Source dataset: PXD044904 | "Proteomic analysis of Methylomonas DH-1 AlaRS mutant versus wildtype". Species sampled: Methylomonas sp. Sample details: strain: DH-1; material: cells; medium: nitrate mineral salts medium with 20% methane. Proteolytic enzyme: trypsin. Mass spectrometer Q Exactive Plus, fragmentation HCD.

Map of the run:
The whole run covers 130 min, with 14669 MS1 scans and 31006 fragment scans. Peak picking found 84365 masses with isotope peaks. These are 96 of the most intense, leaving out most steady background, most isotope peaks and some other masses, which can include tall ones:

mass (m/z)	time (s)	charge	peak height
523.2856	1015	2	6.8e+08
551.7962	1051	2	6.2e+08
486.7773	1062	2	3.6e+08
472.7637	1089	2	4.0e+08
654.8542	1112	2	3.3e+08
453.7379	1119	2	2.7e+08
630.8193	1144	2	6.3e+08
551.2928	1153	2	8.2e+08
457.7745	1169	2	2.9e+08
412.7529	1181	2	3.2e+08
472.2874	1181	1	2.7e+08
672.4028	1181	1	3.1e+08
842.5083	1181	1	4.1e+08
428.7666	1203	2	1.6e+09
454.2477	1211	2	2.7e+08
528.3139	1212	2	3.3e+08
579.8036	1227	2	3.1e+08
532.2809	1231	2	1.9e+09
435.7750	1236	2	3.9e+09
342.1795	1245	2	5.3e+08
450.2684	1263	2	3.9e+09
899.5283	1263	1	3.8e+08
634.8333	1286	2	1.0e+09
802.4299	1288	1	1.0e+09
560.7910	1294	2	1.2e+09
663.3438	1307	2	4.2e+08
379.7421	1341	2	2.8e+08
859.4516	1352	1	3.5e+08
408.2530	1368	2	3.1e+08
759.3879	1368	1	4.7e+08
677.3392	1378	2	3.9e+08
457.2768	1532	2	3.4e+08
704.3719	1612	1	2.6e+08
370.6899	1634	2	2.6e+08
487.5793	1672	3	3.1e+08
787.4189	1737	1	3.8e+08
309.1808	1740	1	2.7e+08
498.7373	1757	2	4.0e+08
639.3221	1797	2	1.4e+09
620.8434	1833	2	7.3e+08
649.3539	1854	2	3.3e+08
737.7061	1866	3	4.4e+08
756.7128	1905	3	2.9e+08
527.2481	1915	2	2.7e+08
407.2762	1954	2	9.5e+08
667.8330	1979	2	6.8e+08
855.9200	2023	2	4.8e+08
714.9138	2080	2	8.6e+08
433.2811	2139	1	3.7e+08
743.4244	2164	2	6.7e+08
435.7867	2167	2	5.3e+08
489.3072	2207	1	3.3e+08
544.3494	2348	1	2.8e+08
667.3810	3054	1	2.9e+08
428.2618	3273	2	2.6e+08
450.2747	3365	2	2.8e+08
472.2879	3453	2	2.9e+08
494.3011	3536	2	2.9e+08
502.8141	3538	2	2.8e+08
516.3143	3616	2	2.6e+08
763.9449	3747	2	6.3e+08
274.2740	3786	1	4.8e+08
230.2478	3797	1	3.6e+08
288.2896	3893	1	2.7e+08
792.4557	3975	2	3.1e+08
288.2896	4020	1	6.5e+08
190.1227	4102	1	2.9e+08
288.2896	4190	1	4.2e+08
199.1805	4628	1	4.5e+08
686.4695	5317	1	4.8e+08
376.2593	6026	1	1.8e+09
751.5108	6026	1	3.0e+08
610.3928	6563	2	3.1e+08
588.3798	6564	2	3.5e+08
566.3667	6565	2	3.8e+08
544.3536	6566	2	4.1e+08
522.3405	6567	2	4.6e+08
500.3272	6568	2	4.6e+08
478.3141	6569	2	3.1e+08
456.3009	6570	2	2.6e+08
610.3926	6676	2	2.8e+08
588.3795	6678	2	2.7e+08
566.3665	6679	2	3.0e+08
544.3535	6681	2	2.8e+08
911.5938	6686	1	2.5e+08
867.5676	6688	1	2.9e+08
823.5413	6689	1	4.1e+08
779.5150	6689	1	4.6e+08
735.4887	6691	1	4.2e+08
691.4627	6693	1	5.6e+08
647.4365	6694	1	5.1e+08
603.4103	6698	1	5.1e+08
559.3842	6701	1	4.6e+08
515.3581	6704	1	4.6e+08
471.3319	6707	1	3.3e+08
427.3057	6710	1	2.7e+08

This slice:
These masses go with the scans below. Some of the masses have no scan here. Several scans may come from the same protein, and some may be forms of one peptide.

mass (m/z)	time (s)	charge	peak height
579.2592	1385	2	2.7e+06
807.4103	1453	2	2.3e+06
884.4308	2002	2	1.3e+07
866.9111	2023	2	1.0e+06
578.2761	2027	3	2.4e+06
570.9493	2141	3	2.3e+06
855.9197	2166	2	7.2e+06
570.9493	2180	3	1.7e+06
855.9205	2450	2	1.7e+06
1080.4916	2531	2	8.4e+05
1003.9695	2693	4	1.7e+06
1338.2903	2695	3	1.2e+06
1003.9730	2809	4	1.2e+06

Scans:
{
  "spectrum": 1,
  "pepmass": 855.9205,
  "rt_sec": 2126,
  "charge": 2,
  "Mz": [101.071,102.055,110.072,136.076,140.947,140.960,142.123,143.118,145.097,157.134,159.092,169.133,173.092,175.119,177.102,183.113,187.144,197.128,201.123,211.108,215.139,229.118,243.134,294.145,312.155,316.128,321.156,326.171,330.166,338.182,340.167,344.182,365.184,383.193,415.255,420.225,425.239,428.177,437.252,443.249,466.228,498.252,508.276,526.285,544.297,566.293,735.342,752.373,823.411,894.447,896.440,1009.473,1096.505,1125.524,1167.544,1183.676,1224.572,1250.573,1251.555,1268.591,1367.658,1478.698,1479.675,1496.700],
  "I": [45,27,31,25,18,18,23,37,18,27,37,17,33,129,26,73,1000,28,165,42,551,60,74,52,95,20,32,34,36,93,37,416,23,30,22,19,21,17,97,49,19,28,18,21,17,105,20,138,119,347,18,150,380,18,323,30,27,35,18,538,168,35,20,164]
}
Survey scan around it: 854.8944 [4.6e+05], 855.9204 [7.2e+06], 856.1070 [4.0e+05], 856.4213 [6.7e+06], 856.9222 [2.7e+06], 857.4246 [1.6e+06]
Sequence: TIEVTASDAAWEVYR
Estimated probability: 0.99
Other possibilities: nothing close
Peak identities:
102.055: Imm-E
136.076: Imm-Y
145.097: internal-TA-CO
159.092: Imm-W
173.092: internal-TA
175.119: y1
183.113: internal-VT-H2O
187.144: a2
197.128: b2-H2O
201.123: internal-VT
211.108: internal-EV-H2O
215.139: b2
229.118: internal-EV
243.134: internal-IE
312.155: internal-EVT-H2O
316.128: internal-WE
321.156: y2-NH3
326.171: b3-H2O
330.166: internal-EVT
338.182: y2
344.182: b3
415.255: a4
420.225: y3-NH3
425.239: b4-H2O
437.252: y3
443.249: b4
526.285: b5-H2O
544.297: b5
566.293: y4
735.342: y5-NH3
752.373: y5
823.411: y6
894.447: y7
1009.473: y8
1096.505: y9
1167.544: y10
1250.573: y11-H2O
1251.555: y11-NH3
1268.591: y11
1367.658: y12
1478.698: y13-H2O
1479.675: y13-NH3
1496.700: y13

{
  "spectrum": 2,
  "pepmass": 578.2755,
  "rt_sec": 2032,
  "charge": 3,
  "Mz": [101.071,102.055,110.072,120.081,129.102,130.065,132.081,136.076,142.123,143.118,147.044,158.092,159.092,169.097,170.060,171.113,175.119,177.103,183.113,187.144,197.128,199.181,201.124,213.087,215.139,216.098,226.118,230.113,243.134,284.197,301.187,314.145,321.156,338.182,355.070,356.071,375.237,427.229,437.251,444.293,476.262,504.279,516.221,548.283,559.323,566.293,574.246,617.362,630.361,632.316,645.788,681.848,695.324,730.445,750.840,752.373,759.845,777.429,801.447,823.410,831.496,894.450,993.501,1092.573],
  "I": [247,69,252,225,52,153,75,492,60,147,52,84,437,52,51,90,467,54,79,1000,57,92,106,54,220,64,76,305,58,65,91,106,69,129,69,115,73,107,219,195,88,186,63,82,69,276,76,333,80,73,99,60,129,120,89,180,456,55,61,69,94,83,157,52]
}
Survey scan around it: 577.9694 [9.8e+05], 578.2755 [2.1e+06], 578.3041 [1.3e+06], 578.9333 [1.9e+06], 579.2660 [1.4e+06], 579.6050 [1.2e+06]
Compared with scan 1, the neutral mass is about 21.98 Da heavier. Recurring here: that scan's b2, y1, y2, y3, y4, y5, y6 and y7.
Sequence: TIEVTASDAAWEVYR with a sodium ion in place of a proton (+21.982 Da) (unlocalised)
Estimated probability: 0.90
Other possibilities: nothing close
Peak identities:
102.055: Imm-E
136.076: Imm-Y
158.092: y1-NH3
159.092: Imm-W
175.119: y1
183.113: internal-VT-H2O
187.144: a2
197.128: b2-H2O
201.124: internal-VT
215.139: b2
243.134: internal-IE
321.156: y2-NH3
338.182: y2
437.251: y3
548.283: y4-H2O
566.293: y4
645.788: y11(2+)
695.324: y12(2+)
750.840: y13-H2O(2+)
752.373: y5
759.845: y13(2+)
823.410: y6
894.450: y7

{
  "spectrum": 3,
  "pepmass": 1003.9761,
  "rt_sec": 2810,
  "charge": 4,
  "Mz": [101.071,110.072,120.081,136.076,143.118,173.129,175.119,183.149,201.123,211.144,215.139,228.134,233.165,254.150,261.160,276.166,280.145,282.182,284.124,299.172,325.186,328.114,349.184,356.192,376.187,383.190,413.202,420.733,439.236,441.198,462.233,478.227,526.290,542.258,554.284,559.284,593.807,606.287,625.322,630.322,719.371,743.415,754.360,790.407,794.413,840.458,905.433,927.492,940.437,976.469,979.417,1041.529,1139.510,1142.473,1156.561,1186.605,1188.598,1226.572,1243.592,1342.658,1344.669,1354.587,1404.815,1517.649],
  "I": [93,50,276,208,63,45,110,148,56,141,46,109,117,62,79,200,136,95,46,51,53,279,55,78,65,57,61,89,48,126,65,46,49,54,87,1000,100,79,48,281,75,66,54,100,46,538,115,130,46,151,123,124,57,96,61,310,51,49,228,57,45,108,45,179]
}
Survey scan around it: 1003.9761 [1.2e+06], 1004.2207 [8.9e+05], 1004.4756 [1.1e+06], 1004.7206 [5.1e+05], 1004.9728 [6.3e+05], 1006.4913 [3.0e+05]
Sequence: FLDPAVHEDDTNYPDDLLAEEGLTVSDNSPLAPGETR
Estimated probability: 0.90
Other possibilities: nothing close
Peak identities:
110.072: Imm-H
120.081: Imm-F
136.076: Imm-Y
173.129: internal-TV-CO
175.119: y1
183.149: internal-PL-CO
201.123: internal-TV
211.144: internal-PL
215.139: internal-LT
233.165: a2
261.160: b2
276.166: y2
280.145: y5(2+)
282.182: internal-PLA
284.124: internal-DPA
328.114: internal-PDD
376.187: b3
383.190: internal-DPAV
420.733: y8(2+)
441.198: internal-PDDL
462.233: y4
542.258: y5-NH3
554.284: internal-PDDLL
559.284: y5
625.322: internal-PDDLLA
630.322: y6
840.458: y8
927.492: y9
979.417: b17(2+)
1041.529: y10
1139.510: b10
1156.561: y11
1226.572: y12-NH3
1243.592: y12
1342.658: y13
1354.587: b12
1517.649: b13

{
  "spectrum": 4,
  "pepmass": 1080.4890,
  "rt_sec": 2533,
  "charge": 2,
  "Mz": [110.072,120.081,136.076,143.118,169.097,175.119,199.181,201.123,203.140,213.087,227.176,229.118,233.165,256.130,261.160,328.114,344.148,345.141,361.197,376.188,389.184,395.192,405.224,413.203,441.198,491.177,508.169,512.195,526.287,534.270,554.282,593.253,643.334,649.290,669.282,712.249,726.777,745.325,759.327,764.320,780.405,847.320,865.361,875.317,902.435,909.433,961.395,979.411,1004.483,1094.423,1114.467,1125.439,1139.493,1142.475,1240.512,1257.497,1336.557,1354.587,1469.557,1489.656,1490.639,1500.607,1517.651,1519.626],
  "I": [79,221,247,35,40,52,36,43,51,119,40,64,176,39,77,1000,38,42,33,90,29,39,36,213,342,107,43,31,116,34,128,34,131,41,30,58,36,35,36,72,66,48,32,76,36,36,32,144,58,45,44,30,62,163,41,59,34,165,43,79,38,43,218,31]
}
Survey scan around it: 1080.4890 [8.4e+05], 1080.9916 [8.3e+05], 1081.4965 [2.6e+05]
Against scan 3, the neutral mass is about 1852.91 Da lighter. Recurring here: that scan's b2, b3, b10, b12, b13 and b17(2+).
Sequence: FLDPAVHEDDTNYPDDLLA
Estimated probability: 0.99
Other possibilities: nothing close
Peak identities:
110.072: Imm-H
120.081: Imm-F
136.076: Imm-Y
203.140: y2
233.165: a2
261.160: b2
328.114: internal-PDD
376.188: b3
405.224: internal-PAVH
441.198: internal-PDDL
491.177: internal-YPDD
554.282: internal-PDDLL
643.334: b6
649.290: internal-PAVHED
669.282: b12-NH3(2+)
759.327: b13(2+)
780.405: b7
865.361: b15(2+)
902.435: y8-H2O
909.433: b8
979.411: b17(2+)
1139.493: b10
1336.557: b12-H2O
1354.587: b12
1489.656: a13
1500.607: b13-NH3
1517.651: b13

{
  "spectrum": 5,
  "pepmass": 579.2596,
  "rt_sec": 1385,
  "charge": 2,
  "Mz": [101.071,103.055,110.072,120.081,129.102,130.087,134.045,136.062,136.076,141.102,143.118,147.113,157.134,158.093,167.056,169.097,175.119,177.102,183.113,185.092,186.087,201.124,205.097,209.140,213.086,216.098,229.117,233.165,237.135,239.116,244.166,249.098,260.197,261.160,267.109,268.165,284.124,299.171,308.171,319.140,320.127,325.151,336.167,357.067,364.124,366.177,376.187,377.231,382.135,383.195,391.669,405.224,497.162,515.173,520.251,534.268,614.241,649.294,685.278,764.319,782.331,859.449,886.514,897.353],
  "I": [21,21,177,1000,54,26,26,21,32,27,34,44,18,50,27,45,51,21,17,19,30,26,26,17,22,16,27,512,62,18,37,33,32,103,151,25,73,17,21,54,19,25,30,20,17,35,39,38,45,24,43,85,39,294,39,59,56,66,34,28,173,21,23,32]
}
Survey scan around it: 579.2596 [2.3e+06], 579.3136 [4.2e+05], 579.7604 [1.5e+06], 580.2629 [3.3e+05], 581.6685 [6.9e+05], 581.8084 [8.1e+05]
Sequence: FLDPAVHEDD
Estimated probability: 0.99
Other possibilities: nothing close
Peak identities:
110.072: Imm-H
120.081: Imm-F
134.045: y1
141.102: internal-PA-CO
169.097: internal-PA
185.092: internal-DP-CO
201.124: internal-LD-CO
209.140: internal-VH-CO
213.086: internal-DP
229.117: internal-LD
233.165: a2
237.135: internal-VH
239.116: internal-HE-CO
249.098: internal-HE-H2O
261.160: b2
267.109: internal-HE
268.165: internal-PAV
284.124: internal-DPA
308.171: internal-AVH
364.124: internal-HED-H2O
366.177: internal-VHE
376.187: b3
382.135: internal-HED
383.195: internal-DPAV
391.669: y7(2+)
405.224: internal-PAVH
497.162: y4-H2O
515.173: y4
534.268: internal-PAVHE
614.241: y5
649.294: internal-PAVHED
685.278: y6
764.319: y7-H2O
782.331: y7
897.353: y8

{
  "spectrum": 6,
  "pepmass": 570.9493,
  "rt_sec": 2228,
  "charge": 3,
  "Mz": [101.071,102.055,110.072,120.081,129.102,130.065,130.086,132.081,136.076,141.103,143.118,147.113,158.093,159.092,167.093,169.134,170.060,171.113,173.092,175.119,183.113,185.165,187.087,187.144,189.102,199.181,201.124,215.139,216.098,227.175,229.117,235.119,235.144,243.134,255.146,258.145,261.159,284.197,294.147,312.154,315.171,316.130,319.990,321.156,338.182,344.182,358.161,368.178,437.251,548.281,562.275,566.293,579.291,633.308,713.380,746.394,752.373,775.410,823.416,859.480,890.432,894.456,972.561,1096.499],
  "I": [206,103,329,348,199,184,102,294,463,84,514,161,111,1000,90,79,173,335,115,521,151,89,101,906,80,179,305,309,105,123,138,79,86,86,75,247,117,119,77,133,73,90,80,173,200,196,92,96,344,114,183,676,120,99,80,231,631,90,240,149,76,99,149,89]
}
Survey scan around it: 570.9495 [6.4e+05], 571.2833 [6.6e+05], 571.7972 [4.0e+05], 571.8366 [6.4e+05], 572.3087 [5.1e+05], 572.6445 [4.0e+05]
The same neutral mass as scan 1, at another charge, but 2 min later. The peaks in common include that scan's y1, y2, y3, y4, y5, y6, y7 and y9.
Sequence: TIEVTASDAAWEVYR
Estimated probability: 0.99
Other possibilities: nothing close
Peak identities:
102.055: Imm-E
136.076: Imm-Y
158.093: y1-NH3
159.092: Imm-W
173.092: internal-TA
175.119: y1
183.113: internal-VT-H2O
187.144: a2
201.124: internal-VT
215.139: b2
229.117: internal-EV
243.134: internal-IE
316.130: internal-WE
321.156: y2-NH3
338.182: y2
344.182: b3
368.178: y5-NH3(2+)
437.251: y3
548.281: y4-H2O
566.293: y4
752.373: y5
823.416: y6
894.456: y7
1096.499: y9

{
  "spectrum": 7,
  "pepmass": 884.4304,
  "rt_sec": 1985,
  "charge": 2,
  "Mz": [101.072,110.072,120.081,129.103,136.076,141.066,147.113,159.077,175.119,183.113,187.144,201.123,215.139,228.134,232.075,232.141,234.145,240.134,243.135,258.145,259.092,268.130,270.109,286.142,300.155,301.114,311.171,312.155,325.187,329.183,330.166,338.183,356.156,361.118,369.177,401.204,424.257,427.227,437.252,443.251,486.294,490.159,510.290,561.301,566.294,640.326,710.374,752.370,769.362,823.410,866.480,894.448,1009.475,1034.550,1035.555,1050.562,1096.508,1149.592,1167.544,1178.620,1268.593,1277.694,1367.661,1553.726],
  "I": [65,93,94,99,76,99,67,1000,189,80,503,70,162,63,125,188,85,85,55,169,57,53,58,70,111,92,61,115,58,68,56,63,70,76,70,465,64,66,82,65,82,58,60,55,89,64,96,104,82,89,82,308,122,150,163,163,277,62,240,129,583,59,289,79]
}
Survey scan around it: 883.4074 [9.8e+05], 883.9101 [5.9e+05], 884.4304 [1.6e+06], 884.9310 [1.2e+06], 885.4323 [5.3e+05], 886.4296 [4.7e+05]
Against scan 1, the neutral mass is about 57.02 Da heavier. Recurring here: that scan's y5, y6, y7, y8, y9, y10, y11 and y12. Moved by the same mass: scan 1's b3 to 401.204.
Sequence: (cam)-TIEVTASDAAWEVYR
Estimated probability: 0.70
Other possibilities: TIE(cam)VTASDAAWEVYR - 0.20
Peak identities, assuming the first:
136.076: Imm-Y
159.077: b1
175.119: y1
183.113: internal-VT-H2O
201.123: internal-VT
215.139: internal-IE-CO
243.135: internal-IE
312.155: internal-EVT-H2O
330.166: internal-EVT
338.183: y2
401.204: b3
437.252: y3
443.251: internal-IEVT
566.294: y4
752.370: y5
823.410: y6
894.448: y7
1009.475: y8
1096.508: y9
1167.544: y10
1268.593: y11
1367.661: y12

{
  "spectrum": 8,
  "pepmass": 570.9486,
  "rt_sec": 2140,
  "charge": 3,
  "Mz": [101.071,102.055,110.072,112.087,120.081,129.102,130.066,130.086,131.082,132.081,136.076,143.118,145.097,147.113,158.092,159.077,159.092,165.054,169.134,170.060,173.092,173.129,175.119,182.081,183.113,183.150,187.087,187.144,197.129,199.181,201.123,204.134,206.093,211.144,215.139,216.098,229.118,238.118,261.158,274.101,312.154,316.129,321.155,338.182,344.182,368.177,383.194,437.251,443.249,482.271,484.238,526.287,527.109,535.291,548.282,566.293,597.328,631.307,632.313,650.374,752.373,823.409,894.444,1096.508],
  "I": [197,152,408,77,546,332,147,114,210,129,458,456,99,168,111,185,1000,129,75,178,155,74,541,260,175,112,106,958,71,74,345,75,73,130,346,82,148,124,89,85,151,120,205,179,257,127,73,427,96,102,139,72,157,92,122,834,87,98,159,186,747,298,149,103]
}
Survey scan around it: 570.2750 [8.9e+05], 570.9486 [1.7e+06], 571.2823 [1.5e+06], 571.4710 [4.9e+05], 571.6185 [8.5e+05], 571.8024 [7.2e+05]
The same precursor as scan 6. Shared peaks include scan 6's y1, y2, y3, y4, y5, y6, y7 and y9.
Sequence: TIEVTASDAAWEVYR
Estimated probability: 0.99
Other possibilities: nothing close
Peak identities:
102.055: Imm-E
112.087: Imm-R-NH3
131.082: internal-AS-CO
136.076: Imm-Y
145.097: internal-TA-CO
158.092: y1-NH3
159.077: internal-AS
159.092: Imm-W
173.092: internal-TA
173.129: internal-VT-CO
175.119: y1
183.113: internal-VT-H2O
187.144: a2
197.129: b2-H2O
201.123: internal-VT
215.139: b2
229.118: internal-EV
274.101: internal-ASD
316.129: internal-WE
321.155: y2-NH3
338.182: y2
344.182: b3
368.177: y5-NH3(2+)
437.251: y3
443.249: b4
526.287: b5-H2O
548.282: y4-H2O
566.293: y4
597.328: b6-H2O
752.373: y5
823.409: y6
894.444: y7
1096.508: y9

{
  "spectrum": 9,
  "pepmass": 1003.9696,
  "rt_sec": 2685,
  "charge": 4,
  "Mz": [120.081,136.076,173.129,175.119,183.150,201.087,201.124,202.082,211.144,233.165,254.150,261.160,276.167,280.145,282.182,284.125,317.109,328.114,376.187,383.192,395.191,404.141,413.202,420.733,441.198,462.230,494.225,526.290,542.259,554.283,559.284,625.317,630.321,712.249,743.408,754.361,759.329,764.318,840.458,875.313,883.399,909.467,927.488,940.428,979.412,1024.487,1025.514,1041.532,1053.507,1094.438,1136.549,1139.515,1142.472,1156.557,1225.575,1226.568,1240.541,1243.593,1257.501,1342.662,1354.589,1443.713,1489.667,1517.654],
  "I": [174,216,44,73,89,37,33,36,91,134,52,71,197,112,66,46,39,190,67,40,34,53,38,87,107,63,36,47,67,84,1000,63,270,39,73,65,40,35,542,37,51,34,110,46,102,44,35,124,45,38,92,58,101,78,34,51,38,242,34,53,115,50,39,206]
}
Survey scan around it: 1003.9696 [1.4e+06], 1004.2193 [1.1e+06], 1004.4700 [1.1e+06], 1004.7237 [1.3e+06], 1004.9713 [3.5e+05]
The same precursor as scan 3, but 2 min earlier. The peaks in common include scan 3's y6, y8, y8(2+), y9, y10, y11, y12 and y13.
Sequence: FLDPAVHEDDTNYPDDLLAEEGLTVSDNSPLAPGETR
Estimated probability: 0.99
Other possibilities: nothing close
Peak identities:
120.081: Imm-F
136.076: Imm-Y
173.129: internal-TV-CO
175.119: y1
183.150: internal-PL-CO
201.087: internal-AE
201.124: internal-TV
202.082: internal-NS
211.144: internal-PL
233.165: a2
261.160: b2
276.167: y2
280.145: y5(2+)
282.182: internal-PLA
284.125: internal-DPA
317.109: internal-SDN
328.114: internal-PDD
376.187: b3
383.192: internal-DPAV
404.141: internal-SDNS
420.733: y8(2+)
441.198: internal-PDDL
462.230: y4
542.259: y5-NH3
554.283: internal-PDDLL
559.284: y5
625.317: internal-PDDLLA
630.321: y6
743.408: y7
759.329: b13(2+)
840.458: y8
927.488: y9
1041.532: y10
1156.557: y11
1225.575: y12-H2O
1226.568: y12-NH3
1240.541: b11
1243.593: y12
1342.662: y13
1354.589: b12
1443.713: y14
1489.667: a13
1517.654: b13

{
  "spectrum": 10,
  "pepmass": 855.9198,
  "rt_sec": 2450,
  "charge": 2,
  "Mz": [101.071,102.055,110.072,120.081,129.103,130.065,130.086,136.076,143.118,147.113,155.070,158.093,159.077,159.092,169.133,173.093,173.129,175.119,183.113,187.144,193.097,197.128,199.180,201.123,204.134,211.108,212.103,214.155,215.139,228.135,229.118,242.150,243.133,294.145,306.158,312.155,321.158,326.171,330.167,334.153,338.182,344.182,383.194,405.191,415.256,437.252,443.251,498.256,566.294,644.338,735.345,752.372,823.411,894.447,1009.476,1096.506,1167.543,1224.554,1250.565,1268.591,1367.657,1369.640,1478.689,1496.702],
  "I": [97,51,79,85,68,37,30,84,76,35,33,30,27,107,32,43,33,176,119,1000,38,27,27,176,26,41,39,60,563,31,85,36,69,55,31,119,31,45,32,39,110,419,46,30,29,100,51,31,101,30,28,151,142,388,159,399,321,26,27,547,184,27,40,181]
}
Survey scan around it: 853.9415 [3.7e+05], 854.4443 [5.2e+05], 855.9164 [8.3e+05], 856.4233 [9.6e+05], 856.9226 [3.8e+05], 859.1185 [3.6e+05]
The same neutral mass as scan 6, in a different charge state, but 4 min later. Shared peaks include that scan's y1, y2, y3, y4, y5, y6, y7 and y9.
Sequence: TIEVTASDAAWEVYR
Estimated probability: 0.99
Other possibilities: nothing close
Peak identities:
102.055: Imm-E
136.076: Imm-Y
158.093: y1-NH3
159.077: internal-AS
159.092: Imm-W
173.093: internal-TA
173.129: internal-VT-CO
175.119: y1
183.113: internal-VT-H2O
187.144: a2
197.128: b2-H2O
201.123: internal-VT
211.108: internal-EV-H2O
215.139: b2
229.118: internal-EV
243.133: internal-IE
312.155: internal-EVT-H2O
321.158: y2-NH3
326.171: b3-H2O
330.167: internal-EVT
338.182: y2
344.182: b3
415.256: a4
437.252: y3
443.251: b4
566.294: y4
735.345: y5-NH3
752.372: y5
823.411: y6
894.447: y7
1009.476: y8
1096.506: y9
1167.543: y10
1268.591: y11
1367.657: y12
1478.689: y13-H2O
1496.702: y13

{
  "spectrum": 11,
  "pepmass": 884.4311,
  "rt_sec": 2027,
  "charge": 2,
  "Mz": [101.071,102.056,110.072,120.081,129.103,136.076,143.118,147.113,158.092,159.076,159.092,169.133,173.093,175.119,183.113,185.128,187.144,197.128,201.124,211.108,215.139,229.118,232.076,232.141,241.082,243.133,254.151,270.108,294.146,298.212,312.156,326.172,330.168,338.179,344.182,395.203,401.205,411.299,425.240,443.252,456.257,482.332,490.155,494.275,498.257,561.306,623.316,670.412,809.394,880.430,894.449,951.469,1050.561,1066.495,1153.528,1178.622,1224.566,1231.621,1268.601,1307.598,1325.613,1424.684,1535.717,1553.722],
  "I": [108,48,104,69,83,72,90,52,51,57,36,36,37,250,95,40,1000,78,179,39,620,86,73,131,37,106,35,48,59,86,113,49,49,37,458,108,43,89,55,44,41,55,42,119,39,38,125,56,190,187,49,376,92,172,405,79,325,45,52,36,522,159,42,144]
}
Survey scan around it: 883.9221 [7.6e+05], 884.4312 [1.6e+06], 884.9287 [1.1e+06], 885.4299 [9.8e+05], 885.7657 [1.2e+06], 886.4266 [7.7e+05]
Sequence: unknown

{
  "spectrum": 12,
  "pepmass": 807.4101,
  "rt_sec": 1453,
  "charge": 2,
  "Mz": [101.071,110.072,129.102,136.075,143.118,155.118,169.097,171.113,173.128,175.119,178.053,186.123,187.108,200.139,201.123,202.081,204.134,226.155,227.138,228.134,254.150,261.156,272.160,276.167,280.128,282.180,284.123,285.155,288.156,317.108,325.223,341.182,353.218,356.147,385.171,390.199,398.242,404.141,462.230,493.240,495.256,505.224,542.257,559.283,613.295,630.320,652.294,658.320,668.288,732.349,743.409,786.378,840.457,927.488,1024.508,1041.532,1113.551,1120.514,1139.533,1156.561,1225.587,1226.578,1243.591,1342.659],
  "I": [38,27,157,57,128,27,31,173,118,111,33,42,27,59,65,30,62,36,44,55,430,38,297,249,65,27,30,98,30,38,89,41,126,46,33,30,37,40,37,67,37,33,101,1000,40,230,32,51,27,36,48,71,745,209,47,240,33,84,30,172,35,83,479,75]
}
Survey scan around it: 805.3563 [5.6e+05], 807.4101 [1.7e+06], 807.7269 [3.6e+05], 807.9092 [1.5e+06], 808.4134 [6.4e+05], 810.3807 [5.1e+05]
Against scan 9, this peptide measures about 2399.04 Da lighter. Shared peaks include that scan's y6, y7, y8, y9, y10, y11, y12 and y13.
Sequence: GLTVSDNSPLAPGETR
Estimated probability: 0.99
Other possibilities: nothing close
Peak identities:
143.118: a2
169.097: internal-AP
171.113: b2
173.128: internal-TV-CO
175.119: y1
187.108: internal-VS
201.123: internal-TV
202.081: internal-NS
254.150: b3-H2O
272.160: b3
276.167: y2
282.180: internal-PLA
284.123: internal-PGE
288.156: internal-TVS
317.108: internal-SDN
353.218: b4-H2O
385.171: internal-PGET
404.141: internal-SDNS
462.230: y4
542.257: y5-NH3
559.283: y5
613.295: y6-NH3
630.320: y6
743.409: y7
840.457: y8
927.488: y9
1024.508: y10-NH3
1041.532: y10
1139.533: y11-NH3
1156.561: y11
1225.587: y12-H2O
1243.591: y12
1342.659: y13

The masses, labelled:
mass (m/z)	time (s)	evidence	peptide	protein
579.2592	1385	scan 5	FLDPAVHEDD	Methane monooxygenase/ammonia monooxygenase subunit B (A0A291IPR5)
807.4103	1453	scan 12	GLTVSDNSPLAPGETR	Methane monooxygenase/ammonia monooxygenase subunit B (A0A291IPR5)
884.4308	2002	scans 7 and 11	(cam)-TIEVTASDAAWEVYR (site uncertain)	Methane monooxygenase/ammonia monooxygenase subunit B (A0A291IPR5)
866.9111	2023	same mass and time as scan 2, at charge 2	TIEVTASDAAWEVYR and a sodium ion in place of a proton (+21.982 Da), position not fixed by the fragments	Methane monooxygenase/ammonia monooxygenase subunit B (A0A291IPR5)
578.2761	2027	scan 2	TIEVTASDAAWEVYR and a sodium ion in place of a proton (+21.982 Da), position not fixed by the fragments	Methane monooxygenase/ammonia monooxygenase subunit B (A0A291IPR5)
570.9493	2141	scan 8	TIEVTASDAAWEVYR	Methane monooxygenase/ammonia monooxygenase subunit B (A0A291IPR5)
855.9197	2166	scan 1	TIEVTASDAAWEVYR	Methane monooxygenase/ammonia monooxygenase subunit B (A0A291IPR5)
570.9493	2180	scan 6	TIEVTASDAAWEVYR	Methane monooxygenase/ammonia monooxygenase subunit B (A0A291IPR5)
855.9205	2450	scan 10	TIEVTASDAAWEVYR	Methane monooxygenase/ammonia monooxygenase subunit B (A0A291IPR5)
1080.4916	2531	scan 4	FLDPAVHEDDTNYPDDLLA	Methane monooxygenase/ammonia monooxygenase subunit B (A0A291IPR5)
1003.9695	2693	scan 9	FLDPAVHEDDTNYPDDLLAEEGLTVSDNSPLAPGETR	Methane monooxygenase/ammonia monooxygenase subunit B (A0A291IPR5)
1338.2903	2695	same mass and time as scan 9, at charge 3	FLDPAVHEDDTNYPDDLLAEEGLTVSDNSPLAPGETR	Methane monooxygenase/ammonia monooxygenase subunit B (A0A291IPR5)
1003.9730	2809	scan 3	FLDPAVHEDDTNYPDDLLAEEGLTVSDNSPLAPGETR	Methane monooxygenase/ammonia monooxygenase subunit B (A0A291IPR5)

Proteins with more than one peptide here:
- Scans 1, 2, 3, 4, 5, 6, 7, 8, 9, 10 and 12: 5 peptides of Methane monooxygenase/ammonia monooxygenase subunit B (A1356_09490, A0A291IPR5, Methylomonas koyamae). These scans cover residues 324-375 of its 414 residues.